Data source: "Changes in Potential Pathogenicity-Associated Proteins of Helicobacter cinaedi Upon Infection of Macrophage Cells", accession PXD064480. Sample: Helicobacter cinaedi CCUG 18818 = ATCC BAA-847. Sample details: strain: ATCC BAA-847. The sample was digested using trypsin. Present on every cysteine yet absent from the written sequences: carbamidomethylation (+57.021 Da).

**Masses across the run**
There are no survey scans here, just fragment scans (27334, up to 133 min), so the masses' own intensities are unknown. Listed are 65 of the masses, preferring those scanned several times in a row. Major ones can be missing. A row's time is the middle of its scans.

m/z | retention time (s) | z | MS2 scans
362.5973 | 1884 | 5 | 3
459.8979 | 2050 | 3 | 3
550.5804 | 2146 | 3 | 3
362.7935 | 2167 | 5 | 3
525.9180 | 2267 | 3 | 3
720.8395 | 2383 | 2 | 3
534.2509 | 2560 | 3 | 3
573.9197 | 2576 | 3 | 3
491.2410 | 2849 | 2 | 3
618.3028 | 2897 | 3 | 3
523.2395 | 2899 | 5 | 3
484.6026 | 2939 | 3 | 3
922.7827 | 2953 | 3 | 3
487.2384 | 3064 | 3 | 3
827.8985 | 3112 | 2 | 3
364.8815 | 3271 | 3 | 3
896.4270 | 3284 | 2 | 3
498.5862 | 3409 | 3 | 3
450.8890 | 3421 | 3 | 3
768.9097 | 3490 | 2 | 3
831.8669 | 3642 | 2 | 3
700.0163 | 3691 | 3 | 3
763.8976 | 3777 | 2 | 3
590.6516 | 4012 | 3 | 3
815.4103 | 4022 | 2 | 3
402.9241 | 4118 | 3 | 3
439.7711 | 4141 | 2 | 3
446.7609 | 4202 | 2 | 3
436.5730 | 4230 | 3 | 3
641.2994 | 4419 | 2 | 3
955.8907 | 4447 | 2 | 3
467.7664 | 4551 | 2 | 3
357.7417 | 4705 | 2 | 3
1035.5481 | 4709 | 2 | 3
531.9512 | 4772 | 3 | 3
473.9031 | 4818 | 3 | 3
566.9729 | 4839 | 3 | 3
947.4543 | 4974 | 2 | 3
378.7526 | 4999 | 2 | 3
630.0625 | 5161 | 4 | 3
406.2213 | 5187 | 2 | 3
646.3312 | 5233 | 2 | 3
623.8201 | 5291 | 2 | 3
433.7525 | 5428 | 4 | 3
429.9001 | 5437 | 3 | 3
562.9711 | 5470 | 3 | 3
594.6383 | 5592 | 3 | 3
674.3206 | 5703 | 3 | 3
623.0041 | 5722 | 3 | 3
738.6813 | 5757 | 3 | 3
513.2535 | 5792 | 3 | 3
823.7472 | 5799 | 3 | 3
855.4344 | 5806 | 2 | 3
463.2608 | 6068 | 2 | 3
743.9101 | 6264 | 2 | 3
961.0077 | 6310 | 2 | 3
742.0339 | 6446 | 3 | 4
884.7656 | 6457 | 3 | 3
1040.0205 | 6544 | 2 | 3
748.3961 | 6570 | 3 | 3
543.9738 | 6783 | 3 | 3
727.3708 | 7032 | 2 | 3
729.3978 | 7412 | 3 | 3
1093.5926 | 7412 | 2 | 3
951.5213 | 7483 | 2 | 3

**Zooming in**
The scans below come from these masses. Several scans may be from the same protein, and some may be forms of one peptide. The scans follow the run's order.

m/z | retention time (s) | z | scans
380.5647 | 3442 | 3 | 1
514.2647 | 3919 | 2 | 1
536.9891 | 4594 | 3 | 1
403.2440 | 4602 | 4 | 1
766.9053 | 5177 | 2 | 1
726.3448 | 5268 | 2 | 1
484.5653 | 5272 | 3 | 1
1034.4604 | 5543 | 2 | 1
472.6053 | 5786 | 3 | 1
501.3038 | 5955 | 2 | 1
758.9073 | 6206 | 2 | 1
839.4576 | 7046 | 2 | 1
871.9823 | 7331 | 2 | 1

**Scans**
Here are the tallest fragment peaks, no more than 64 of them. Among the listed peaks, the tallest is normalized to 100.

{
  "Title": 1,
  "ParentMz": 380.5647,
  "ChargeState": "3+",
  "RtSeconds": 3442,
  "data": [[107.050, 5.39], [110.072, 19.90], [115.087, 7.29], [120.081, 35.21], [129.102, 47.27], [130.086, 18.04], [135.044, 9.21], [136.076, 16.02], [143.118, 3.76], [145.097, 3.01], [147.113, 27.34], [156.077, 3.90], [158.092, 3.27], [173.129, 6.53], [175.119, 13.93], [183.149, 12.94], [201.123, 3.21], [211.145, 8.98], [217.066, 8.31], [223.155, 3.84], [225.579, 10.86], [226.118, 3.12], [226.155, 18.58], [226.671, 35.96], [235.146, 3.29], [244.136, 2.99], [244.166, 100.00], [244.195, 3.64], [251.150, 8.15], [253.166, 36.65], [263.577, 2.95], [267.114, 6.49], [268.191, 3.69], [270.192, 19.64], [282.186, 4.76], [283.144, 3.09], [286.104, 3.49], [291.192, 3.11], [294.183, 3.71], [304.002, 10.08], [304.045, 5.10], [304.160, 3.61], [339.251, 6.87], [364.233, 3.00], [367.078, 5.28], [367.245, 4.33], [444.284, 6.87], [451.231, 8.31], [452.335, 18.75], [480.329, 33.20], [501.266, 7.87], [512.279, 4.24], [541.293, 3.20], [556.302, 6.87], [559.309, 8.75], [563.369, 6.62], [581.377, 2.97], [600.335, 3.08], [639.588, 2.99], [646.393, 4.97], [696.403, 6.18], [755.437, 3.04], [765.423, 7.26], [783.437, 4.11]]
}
Peptide candidates:
1) LRPLTDSIPK (0.99)
Protein: CBS domain protein (HCBAA847_0763, A0AAI8MM15)
Labelled peaks:
129.102	y1-18
130.086	y1-17
147.113	y1
173.129	int(SI-28)
175.119	b3-18^2
183.149	int(PL-28)
201.123	int(SI)
211.145	int(PL)
226.155	y2-18
244.166	y2
253.166	b2-17
270.192	b2
282.186	b5-18^2
291.192	b5^2
339.251	a3
367.245	b3
444.284	y4
452.335	a4
480.329	b4
541.293	y5-18
559.309	y5
563.369	b5-18
581.377	b5
696.403	b6
755.437	y7-18
765.423	b7-18
783.437	b7

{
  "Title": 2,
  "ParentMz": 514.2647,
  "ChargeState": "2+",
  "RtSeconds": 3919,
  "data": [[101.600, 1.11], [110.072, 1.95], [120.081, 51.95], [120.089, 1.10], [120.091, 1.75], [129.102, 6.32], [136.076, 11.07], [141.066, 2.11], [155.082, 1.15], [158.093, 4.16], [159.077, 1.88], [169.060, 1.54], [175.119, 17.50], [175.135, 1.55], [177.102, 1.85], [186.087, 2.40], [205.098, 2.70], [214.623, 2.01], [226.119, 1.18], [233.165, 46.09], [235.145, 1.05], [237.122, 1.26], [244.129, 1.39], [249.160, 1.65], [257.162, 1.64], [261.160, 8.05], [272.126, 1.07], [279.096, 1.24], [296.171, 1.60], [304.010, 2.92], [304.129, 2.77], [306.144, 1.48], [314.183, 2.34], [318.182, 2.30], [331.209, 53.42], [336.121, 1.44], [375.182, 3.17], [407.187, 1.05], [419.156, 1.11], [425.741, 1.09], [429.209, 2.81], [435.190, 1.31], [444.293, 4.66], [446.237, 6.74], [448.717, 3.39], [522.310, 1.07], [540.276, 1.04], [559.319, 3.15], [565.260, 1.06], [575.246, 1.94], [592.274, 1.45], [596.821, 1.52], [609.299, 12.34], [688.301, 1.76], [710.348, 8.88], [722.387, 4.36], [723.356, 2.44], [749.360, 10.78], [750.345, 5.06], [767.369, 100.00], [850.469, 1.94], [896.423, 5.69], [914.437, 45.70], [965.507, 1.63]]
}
Peptide candidates:
1) IFGTYDGVR (0.99)
Protein: CBS domain protein (HCBAA847_0763, A0AAI8MM15)
Labelled peaks:
120.081	imm. F
136.076	imm. Y
141.066	int(GT-18)
158.093	y1-17
159.077	int(GT)
175.119	y1
177.102	int(FG-28)
205.098	int(FG)
233.165	a2
257.162	y2-17
261.160	b2
272.126	int(DGV)
279.096	int(YD)
306.144	int(FGT)
314.183	y3-17
318.182	b3
331.209	y3
336.121	int(YDG)
375.182	y7-18^2
429.209	y4-17
435.190	int(YDGV)
446.237	y4
448.717	y8-18^2
592.274	y5-17
609.299	y5
710.348	y6
749.360	y7-18
750.345	y7-17
767.369	y7
896.423	y8-18
914.437	y8

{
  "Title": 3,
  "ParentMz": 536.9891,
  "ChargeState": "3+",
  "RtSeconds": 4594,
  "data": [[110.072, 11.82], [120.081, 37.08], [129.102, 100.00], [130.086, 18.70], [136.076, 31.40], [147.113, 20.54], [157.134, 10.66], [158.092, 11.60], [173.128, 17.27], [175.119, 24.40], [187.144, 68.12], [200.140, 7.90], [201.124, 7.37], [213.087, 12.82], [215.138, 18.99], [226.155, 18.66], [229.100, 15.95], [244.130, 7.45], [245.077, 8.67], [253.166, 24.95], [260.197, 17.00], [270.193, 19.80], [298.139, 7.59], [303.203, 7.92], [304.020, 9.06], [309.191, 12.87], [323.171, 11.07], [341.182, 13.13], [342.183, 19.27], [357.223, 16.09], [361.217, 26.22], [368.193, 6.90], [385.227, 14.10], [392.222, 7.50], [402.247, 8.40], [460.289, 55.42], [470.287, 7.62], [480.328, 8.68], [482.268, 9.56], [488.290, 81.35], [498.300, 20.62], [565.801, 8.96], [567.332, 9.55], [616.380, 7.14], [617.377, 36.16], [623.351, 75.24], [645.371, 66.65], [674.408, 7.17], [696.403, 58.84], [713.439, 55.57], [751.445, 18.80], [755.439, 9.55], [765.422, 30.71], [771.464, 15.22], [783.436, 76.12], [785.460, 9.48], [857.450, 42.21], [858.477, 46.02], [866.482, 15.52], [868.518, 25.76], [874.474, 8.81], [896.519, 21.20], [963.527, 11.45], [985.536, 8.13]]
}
Against scan 1, the neutral mass is about 469.27 Da heavier. Shared peaks include scan 1's b2, b4, b6, b7 and y1. Shifted by that mass: scan 1's y2 to 713.439 (y6 here).
Peptide candidates:
1) LRPLTDSIPKPMLK (0.99)
Protein: CBS domain protein (HCBAA847_0763, A0AAI8MM15)
Labelled peaks:
129.102	y1-18
130.086	y1-17
147.113	y1
175.119	b3-18^2
253.166	b2-17
260.197	y2
270.193	b2
342.183	int(PML)
357.223	y6^2
392.222	b7^2
480.328	b4
488.290	y4
567.332	int(PKPML)
616.380	y5
696.403	b6
713.439	y6
755.439	a7
765.422	b7-18
783.436	b7
896.519	b8
Looks chimeric with: LRDLFPDKYVSVR, 3+, precursor 536.64. Ions: y3 361.217, y4 460.289, b4 498.300, y5 623.351, b5 645.371, y6 751.445, b7 857.450, y8 963.527

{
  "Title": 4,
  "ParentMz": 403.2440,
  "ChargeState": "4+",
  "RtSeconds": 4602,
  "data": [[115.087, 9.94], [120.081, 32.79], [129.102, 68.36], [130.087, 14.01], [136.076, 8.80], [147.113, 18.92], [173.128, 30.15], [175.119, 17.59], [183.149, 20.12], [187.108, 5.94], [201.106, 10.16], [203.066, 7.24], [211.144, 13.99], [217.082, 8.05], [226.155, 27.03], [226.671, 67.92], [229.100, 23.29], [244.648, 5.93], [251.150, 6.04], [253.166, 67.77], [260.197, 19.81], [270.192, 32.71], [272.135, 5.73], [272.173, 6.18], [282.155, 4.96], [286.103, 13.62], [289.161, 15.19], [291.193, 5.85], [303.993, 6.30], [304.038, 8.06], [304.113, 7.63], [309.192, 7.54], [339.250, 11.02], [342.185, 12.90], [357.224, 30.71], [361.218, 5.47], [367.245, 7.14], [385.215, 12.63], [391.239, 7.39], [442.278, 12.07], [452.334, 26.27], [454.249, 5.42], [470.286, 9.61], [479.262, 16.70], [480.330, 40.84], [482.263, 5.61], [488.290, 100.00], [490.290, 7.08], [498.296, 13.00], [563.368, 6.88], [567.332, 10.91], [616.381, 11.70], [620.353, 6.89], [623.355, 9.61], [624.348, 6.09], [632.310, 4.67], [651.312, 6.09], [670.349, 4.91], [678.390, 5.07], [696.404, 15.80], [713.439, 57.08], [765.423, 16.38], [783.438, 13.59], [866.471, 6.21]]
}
Peptide candidates:
1) LRPLTDSIPKPMLK with an M+1 precursor (0.99)
Protein: CBS domain protein (HCBAA847_0763, A0AAI8MM15)
Labelled peaks:
129.102	y1-18
130.087	y1-17
147.113	y1
175.119	b3-18^2
183.149	int(PL-28)
201.106	int(PM-28)
203.066	int(DS)
211.144	int(PL)
217.082	int(TD)
226.155	int(PK)
229.100	int(PM)
244.648	y4^2
253.166	b2-17
260.197	y2
270.192	b2
286.103	int(TDS-18)
291.193	b5^2
304.113	int(TDS)
339.250	a3
342.185	int(PML)
357.224	y6^2
367.245	b3
391.239	y3
452.334	a4
454.249	int(PKPM)
480.330	b4
488.290	y4
563.368	b5-18
567.332	int(PKPML)
616.381	y5
678.390	b6-18
696.404	b6
713.439	y6
765.423	b7-18
783.438	b7

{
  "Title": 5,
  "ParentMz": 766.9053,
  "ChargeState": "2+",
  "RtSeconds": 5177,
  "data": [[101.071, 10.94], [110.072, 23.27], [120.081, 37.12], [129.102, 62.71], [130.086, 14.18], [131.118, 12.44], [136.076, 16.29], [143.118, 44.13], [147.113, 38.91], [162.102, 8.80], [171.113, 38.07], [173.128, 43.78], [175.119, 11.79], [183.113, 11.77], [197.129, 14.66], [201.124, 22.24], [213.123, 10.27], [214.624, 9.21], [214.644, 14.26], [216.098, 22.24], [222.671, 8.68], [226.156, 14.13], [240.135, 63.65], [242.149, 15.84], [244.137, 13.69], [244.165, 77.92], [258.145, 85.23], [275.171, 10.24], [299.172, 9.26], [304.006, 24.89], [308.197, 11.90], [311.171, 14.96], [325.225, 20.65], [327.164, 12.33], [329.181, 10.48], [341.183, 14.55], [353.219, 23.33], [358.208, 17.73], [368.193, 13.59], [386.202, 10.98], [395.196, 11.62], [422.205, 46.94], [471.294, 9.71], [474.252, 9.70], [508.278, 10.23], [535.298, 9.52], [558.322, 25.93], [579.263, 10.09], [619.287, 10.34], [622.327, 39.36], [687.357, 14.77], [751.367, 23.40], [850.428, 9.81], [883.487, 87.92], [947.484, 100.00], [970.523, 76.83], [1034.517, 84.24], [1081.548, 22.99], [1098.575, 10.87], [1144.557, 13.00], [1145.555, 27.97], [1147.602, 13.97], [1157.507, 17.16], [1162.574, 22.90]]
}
Peptide candidates:
1) GLSLQSPVESIM(ox)QK (0.99)
Protein: CBS domain protein (HCBAA847_0763, A0AAI8MM15)
Labelled peaks:
101.071	imm. Q
129.102	y1-18
130.086	y1-17
143.118	a2
147.113	y1
171.113	b2
173.128	int(LS-28)
183.113	int(LS-18)
197.129	int(PV)
201.124	int(LS)
216.098	int(QS)
240.135	b3-18
242.149	int(LQ)
258.145	b3
275.171	y2
311.171	int(SLQ-18)
329.181	int(SLQ)
353.219	b4-18
358.208	y3-64
422.205	y3
471.294	y4-64
474.252	y8^2
535.298	y4
558.322	y5-64
622.327	y5
751.367	y6
850.428	y7
883.487	y8-64
947.484	y8
970.523	y9-64
1034.517	y9
1098.575	y10-64
1144.557	y10-18
1145.555	y10-17
1162.574	y10

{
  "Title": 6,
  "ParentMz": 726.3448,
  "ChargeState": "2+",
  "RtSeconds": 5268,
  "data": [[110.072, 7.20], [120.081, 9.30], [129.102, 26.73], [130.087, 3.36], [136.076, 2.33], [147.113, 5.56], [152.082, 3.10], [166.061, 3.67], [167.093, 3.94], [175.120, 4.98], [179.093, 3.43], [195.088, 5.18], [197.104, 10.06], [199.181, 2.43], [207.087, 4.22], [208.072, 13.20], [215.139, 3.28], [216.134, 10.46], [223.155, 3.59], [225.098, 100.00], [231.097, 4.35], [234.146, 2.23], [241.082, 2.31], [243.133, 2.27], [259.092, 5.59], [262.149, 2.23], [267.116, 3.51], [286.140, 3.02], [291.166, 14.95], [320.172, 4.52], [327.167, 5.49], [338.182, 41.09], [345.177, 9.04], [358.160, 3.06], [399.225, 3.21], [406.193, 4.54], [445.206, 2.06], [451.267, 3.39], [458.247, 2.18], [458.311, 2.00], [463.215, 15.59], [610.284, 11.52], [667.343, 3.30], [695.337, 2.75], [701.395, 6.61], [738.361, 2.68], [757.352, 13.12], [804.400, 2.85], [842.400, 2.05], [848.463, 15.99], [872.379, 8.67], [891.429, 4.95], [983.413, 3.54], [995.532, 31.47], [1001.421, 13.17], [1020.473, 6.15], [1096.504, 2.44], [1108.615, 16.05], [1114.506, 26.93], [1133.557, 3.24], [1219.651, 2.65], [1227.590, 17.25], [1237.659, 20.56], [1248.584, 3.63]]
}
Peptide candidates:
1) SHIIEDFFGDGSK (0.99)
Protein: CBS domain protein (HCBAA847_0763, A0AAI8MM15)
Labelled peaks:
110.072	imm. H
120.081	imm. F
129.102	y1-18
130.087	y1-17
147.113	y1
197.104	a2
207.087	b2-18
215.139	int(IE-28)
216.134	y2-18
225.098	b2
234.146	y2
243.133	int(IE)
291.166	y3
320.172	b3-18
338.182	b3
358.160	int(IED)
406.193	y4
445.206	y5-18
451.267	b4
463.215	y5
610.284	y6
695.337	b6
757.352	y7
842.400	b7
872.379	y8
983.413	y9-18
1001.421	y9
1096.504	y10-18
1114.506	y10
1227.590	y11
Looks chimeric with: EEITTEGGLDIESHYESIR, 3+, precursor 726.68. Ions: y1 175.120, b2 259.092, y5 667.343, y6 804.400, y7 891.429, y8 1020.473, y9 1133.557, y10 1248.584

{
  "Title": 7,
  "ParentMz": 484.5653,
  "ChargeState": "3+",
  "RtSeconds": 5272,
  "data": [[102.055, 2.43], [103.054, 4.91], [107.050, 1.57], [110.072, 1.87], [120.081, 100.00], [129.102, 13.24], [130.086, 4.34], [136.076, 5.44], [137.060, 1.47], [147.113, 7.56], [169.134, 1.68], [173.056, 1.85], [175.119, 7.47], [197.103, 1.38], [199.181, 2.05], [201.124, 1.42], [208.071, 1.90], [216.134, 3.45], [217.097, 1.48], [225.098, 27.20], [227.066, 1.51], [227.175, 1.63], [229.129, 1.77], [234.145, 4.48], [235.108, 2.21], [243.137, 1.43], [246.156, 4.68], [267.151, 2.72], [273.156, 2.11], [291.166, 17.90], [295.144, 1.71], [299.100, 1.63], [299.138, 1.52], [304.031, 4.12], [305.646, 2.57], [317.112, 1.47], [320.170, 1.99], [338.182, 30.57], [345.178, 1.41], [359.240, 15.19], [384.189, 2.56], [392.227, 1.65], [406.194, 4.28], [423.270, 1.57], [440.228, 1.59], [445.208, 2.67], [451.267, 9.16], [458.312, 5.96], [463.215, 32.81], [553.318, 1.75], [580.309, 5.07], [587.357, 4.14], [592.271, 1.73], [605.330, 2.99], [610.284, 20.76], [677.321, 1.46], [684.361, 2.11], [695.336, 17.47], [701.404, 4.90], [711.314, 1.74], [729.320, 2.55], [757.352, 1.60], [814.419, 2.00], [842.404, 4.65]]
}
The same neutral mass as scan 6, in a different charge state and at about the same time. Shared peaks include that scan's b7, y1, y2, y3, y4, y5, y6 and y7.
Peptide candidates:
1) SHIIEDFFGDGSK (0.99)
Protein: CBS domain protein (HCBAA847_0763, A0AAI8MM15)
Labelled peaks:
102.055	imm. E
110.072	imm. H
120.081	imm. F
129.102	y1-18
130.086	y1-17
147.113	y1
173.056	int(GD)
197.103	a2
199.181	int(II-28)
216.134	y2-18
225.098	b2
227.175	int(II)
234.145	y2
267.151	int(FF-28)
273.156	y3-18
291.166	y3
295.144	int(FF)
305.646	y6^2
320.170	b3-18
338.182	b3
406.194	y4
423.270	a4
445.208	y5-18
451.267	b4
463.215	y5
580.309	b5
592.271	y6-18
610.284	y6
677.321	b6-18
695.336	b6
757.352	y7
842.404	b7
Looks chimeric with: SKEIFFNEVLAR, 3+, precursor 484.93. Ions: y1 175.119, y2 246.156, b3 345.178, y3 359.240, y4 458.312, b5 605.330

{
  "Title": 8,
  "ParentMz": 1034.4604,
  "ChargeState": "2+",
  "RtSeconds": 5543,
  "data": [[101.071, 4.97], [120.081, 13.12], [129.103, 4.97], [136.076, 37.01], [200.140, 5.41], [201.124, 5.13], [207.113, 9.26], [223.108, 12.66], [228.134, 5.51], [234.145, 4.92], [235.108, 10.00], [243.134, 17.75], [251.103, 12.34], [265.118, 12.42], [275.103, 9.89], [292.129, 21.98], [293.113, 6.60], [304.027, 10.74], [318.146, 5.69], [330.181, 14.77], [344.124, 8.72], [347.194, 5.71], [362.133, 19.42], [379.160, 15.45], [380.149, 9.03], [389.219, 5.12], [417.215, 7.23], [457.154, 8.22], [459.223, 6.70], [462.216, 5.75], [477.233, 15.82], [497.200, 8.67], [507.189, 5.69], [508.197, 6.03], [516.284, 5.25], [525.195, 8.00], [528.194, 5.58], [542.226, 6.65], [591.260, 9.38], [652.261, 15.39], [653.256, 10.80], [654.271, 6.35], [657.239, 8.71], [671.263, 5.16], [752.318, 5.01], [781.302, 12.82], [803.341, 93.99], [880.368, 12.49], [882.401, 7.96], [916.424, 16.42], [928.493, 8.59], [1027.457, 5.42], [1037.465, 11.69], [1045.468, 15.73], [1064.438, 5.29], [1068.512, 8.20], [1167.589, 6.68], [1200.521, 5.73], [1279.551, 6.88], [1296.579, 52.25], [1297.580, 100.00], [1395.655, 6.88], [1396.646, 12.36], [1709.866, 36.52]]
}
Peptide candidates:
1) EYSYQVPYGVVECEESK with an M+2 precursor (0.99)
Protein: CBS domain protein (HCBAA847_0763, A0AAI8MM15)
Labelled peaks:
101.071	imm. Q
129.103	y1-18
136.076	imm. Y
234.145	y2
265.118	a2
275.103	b2-18
293.113	b2
318.146	int(PYG)
362.133	b3-18
379.160	int(SYQ)
380.149	b3
417.215	int(VPYG)
516.284	int(PYGVV)
525.195	b4-18
542.226	int(YSYQ)
591.260	y10-18^2
652.261	y5
653.256	b5-18
671.263	b5
752.318	b6-18
781.302	y6
880.368	y7
1279.551	y11-17
1296.579	y11
1297.580	y11 isotope
1395.655	y12
1396.646	b12-18

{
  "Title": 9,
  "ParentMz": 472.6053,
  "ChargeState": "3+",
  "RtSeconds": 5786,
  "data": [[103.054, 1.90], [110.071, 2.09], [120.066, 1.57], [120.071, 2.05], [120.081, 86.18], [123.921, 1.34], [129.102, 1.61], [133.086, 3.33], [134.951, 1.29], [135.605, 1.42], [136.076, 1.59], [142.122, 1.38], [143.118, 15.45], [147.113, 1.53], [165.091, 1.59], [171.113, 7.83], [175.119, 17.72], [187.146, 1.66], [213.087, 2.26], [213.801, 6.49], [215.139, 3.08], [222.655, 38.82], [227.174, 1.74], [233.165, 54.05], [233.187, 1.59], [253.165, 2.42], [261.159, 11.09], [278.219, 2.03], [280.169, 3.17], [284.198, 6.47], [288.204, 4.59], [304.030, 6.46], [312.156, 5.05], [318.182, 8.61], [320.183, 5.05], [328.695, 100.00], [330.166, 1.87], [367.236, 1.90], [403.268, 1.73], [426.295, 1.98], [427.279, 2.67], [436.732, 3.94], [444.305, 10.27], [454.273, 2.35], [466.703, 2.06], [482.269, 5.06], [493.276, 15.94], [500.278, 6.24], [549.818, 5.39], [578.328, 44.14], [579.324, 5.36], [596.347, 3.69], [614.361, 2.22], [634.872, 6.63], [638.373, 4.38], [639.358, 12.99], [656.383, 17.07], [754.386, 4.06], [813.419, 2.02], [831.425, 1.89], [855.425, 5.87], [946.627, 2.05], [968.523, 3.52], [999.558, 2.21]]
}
Peptide candidates:
1) FLGILTDPDIRR (0.99)
Protein: CBS domain protein (HCBAA847_0763, A0AAI8MM15)
Labelled peaks:
120.081	imm. F
143.118	int(LG-28)
171.113	int(LG)
175.119	y1
187.146	int(LT-28)
213.087	int(DP)
215.139	int(LT)
222.655	y3^2
227.174	int(IL)
233.165	a2
261.159	b2
280.169	y4^2
284.198	int(LGI)
312.156	int(LTD-18)
318.182	b3
320.183	y5-17^2
328.695	y5^2
330.166	int(LTD)
426.295	y3-18
427.279	y3-17
436.732	y7^2
444.305	y3
482.269	int(PDIR)
493.276	y8^2
549.818	y9^2
578.328	y10^2
634.872	y11^2
638.373	y5-18
639.358	y5-17
656.383	y5
754.386	y6-17
855.425	y7-17
968.523	y8-17

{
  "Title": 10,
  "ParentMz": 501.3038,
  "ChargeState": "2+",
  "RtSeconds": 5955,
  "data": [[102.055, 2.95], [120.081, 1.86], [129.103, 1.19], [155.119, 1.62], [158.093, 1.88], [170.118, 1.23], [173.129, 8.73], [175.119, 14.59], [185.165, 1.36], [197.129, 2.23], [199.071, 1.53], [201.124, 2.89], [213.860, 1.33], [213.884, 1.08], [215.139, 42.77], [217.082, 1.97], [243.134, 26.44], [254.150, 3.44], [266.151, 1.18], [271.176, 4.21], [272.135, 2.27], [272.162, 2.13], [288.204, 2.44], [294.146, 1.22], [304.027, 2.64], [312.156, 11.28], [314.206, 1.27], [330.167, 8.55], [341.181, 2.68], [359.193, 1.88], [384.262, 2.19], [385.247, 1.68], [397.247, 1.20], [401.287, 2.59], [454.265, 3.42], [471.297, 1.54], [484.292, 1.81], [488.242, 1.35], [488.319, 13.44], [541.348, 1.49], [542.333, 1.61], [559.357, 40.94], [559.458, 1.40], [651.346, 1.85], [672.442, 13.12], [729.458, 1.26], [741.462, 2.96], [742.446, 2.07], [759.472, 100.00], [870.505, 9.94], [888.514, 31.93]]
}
Peptide candidates:
1) IESIASLLR (0.99)
Protein: CBS domain protein (HCBAA847_0763, A0AAI8MM15)
Labelled peaks:
102.055	imm. E
158.093	y1-17
173.129	int(SI-28)
175.119	y1
199.071	int(ES-18)
201.124	int(SI)
215.139	a2
217.082	int(ES)
243.134	b2
254.150	int(SIA-18)
271.176	y2-17
272.162	int(SIA)
288.204	y2
312.156	b3-18
314.206	int(SLL)
330.167	b3
359.193	int(SIAS)
384.262	y3-17
385.247	int(IASL)
401.287	y3
471.297	y4-17
488.319	y4
541.348	y5-18
542.333	y5-17
559.357	y5
672.442	y6
741.462	y7-18
742.446	y7-17
759.472	y7
870.505	y8-18
888.514	y8

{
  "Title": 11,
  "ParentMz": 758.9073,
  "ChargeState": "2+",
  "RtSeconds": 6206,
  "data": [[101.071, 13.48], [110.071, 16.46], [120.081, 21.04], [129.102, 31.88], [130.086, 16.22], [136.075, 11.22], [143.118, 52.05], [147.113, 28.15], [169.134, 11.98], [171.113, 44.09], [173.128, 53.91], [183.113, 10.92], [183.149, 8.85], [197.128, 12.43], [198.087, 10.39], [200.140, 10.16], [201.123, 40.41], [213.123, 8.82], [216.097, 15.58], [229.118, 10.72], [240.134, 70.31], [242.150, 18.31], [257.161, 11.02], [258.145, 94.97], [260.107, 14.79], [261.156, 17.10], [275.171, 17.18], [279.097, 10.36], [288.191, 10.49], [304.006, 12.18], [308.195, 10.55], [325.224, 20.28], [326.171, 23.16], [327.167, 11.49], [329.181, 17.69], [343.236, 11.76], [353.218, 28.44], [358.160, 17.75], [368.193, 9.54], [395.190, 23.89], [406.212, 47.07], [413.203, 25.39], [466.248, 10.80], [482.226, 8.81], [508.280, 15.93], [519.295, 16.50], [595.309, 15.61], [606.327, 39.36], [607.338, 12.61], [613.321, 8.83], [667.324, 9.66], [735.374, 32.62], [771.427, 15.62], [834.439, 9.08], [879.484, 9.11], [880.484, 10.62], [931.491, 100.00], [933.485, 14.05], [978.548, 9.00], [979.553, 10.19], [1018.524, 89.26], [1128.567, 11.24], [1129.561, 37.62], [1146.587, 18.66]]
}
Against scan 5, the neutral mass is about 16.00 Da lighter. The peaks in common include that scan's b2, b3, y1 and y2. Shifted by that mass: scan 5's y3 to 406.212, y4 to 519.295, y5 to 606.327, y6 to 735.374, y7 to 834.439.
Peptide candidates:
1) GLSLQSPVESIMQK (0.99)
Protein: CBS domain protein (HCBAA847_0763, A0AAI8MM15)
Labelled peaks:
101.071	imm. Q
129.102	y1-18
130.086	y1-17
143.118	a2
147.113	y1
169.134	int(PV-28)
171.113	b2
173.128	int(LS-28)
183.113	int(LS-18)
197.128	int(PV)
198.087	int(QS-18)
201.123	int(LS)
216.097	int(QS)
229.118	int(VE)
240.134	b3-18
242.150	int(LQ)
257.161	y2-18
258.145	b3
260.107	int(MQ)
275.171	y2
326.171	int(PVE)
329.181	int(SLQ)
353.218	b4-18
406.212	y3
413.203	int(SPVE)
466.248	y8^2
519.295	y4
606.327	y5
735.374	y6
834.439	y7
931.491	y8
1018.524	y9
1128.567	y10-18
1129.561	y10-17
1146.587	y10

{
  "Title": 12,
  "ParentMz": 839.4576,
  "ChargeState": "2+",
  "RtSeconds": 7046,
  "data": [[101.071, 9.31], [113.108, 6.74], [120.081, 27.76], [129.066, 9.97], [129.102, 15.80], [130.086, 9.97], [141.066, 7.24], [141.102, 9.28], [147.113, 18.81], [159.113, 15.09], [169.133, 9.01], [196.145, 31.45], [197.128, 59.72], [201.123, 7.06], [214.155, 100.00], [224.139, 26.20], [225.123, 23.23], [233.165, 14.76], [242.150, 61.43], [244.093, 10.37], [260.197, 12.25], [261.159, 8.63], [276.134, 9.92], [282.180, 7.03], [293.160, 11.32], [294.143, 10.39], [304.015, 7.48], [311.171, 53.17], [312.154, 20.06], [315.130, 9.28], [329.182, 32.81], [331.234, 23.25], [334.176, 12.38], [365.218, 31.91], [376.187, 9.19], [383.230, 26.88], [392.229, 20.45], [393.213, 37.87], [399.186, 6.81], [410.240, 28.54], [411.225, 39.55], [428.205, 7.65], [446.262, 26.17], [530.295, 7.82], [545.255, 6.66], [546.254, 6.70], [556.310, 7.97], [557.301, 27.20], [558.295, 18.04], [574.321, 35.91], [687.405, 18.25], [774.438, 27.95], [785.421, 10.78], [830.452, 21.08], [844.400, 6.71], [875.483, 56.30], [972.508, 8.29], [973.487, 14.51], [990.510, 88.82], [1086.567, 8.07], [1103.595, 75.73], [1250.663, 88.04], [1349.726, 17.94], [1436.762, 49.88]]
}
Peptide candidates:
1) QLSVFLDTSIQDALK (0.99)
Protein: CBS domain protein (HCBAA847_0763, A0AAI8MM15)
Labelled peaks:
101.071	a1
120.081	imm. F
129.102	y1-18
130.086	y1-17
147.113	y1
201.123	int(LS)
214.155	a2
224.139	b2-18
225.123	b2-17
233.165	int(FL-28)
242.150	b2
244.093	int(QD)
260.197	y2
261.159	int(FL)
311.171	b3-18
312.154	b3-17
315.130	int(QDA)
329.182	b3
331.234	y3
334.176	int(SVF)
376.187	int(FLD)
410.240	b4-18
411.225	b4-17
446.262	y4
556.310	y5-18
558.295	b5-17
574.321	y5
687.405	y6
774.438	y7
785.421	b7-18
830.452	precursor-18^2
875.483	y8
972.508	y9-18
990.510	y9
1103.595	y10
1250.663	y11
1349.726	y12
1436.762	y13

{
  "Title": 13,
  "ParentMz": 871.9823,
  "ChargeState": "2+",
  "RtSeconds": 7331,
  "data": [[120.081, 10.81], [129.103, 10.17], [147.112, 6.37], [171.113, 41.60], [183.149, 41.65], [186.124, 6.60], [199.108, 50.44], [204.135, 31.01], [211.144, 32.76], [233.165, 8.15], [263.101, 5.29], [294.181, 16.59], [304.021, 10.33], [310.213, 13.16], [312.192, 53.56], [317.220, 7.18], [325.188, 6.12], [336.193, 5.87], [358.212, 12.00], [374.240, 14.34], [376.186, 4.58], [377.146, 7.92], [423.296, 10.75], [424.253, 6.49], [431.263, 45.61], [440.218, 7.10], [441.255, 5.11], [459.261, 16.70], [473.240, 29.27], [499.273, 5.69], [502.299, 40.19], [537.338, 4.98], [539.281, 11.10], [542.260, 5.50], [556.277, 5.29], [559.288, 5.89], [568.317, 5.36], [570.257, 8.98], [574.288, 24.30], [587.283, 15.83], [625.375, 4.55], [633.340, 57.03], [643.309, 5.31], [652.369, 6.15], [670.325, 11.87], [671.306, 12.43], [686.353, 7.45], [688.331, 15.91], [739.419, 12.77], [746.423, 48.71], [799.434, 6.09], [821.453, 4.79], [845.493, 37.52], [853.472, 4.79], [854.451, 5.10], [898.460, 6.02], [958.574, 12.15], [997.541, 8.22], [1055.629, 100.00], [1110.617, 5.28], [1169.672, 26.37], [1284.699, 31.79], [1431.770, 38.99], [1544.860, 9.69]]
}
Peptide candidates:
1) TPIFDNPIVIMAGGLGK (0.99)
Protein: CBS domain protein (HCBAA847_0763, A0AAI8MM15)
Labelled peaks:
120.081	imm. F
129.103	y1-18
147.112	y1
171.113	a2
183.149	int(PI-28)
186.124	y2-18
199.108	b2
204.135	y2
211.144	int(PI)
263.101	int(FD)
294.181	b3-18
310.213	int(PIV)
312.192	b3
317.220	y3
325.188	int(NPI)
358.212	int(PIF)
374.240	y4
376.186	int(IFD)
377.146	int(FDN)
423.296	int(PIVI)
424.253	int(NPIV)
431.263	y5
440.218	int(DNPI)
459.261	b4
473.240	int(PIFD)
502.299	y6
556.277	b5-18
574.288	b5
587.283	int(PIFDN)
625.375	int(PIVIMA)
633.340	y7
670.325	b6-18
671.306	b6-17
688.331	b6
746.423	y8
821.453	y16^2
845.493	y9
898.460	b8
958.574	y10
997.541	b9
1055.629	y11
1110.617	b10
1169.672	y12
1284.699	y13
1431.770	y14
1544.860	y15

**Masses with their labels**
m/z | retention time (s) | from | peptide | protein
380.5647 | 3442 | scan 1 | LRPLTDSIPK | CBS domain protein (A0AAI8MM15)
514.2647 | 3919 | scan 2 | IFGTYDGVR | CBS domain protein (A0AAI8MM15)
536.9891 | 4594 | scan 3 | LRPLTDSIPKPMLK | CBS domain protein (A0AAI8MM15)
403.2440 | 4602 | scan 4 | LRPLTDSIPKPMLK with an M+1 precursor | CBS domain protein (A0AAI8MM15)
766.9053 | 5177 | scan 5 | GLSLQSPVESIM(ox)QK | CBS domain protein (A0AAI8MM15)
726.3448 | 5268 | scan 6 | SHIIEDFFGDGSK | CBS domain protein (A0AAI8MM15)
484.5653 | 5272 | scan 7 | SHIIEDFFGDGSK | CBS domain protein (A0AAI8MM15)
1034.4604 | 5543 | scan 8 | EYSYQVPYGVVECEESK with an M+2 precursor | CBS domain protein (A0AAI8MM15)
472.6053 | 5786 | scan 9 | FLGILTDPDIRR | CBS domain protein (A0AAI8MM15)
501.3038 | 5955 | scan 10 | IESIASLLR | CBS domain protein (A0AAI8MM15)
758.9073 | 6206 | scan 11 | GLSLQSPVESIMQK | CBS domain protein (A0AAI8MM15)
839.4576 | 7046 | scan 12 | QLSVFLDTSIQDALK | CBS domain protein (A0AAI8MM15)
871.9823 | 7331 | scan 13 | TPIFDNPIVIMAGGLGK | CBS domain protein (A0AAI8MM15)

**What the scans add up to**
- Scans 1, 2, 3, 4, 5, 6, 7, 8, 9, 10, 11, 12 and 13: 10 peptides of CBS domain protein (HCBAA847_0763, A0AAI8MM15). These scans cover residues 6-29, 40-51, 56-69, 107-132, 134-147, 177-189 and 253-269 of its 348 residues.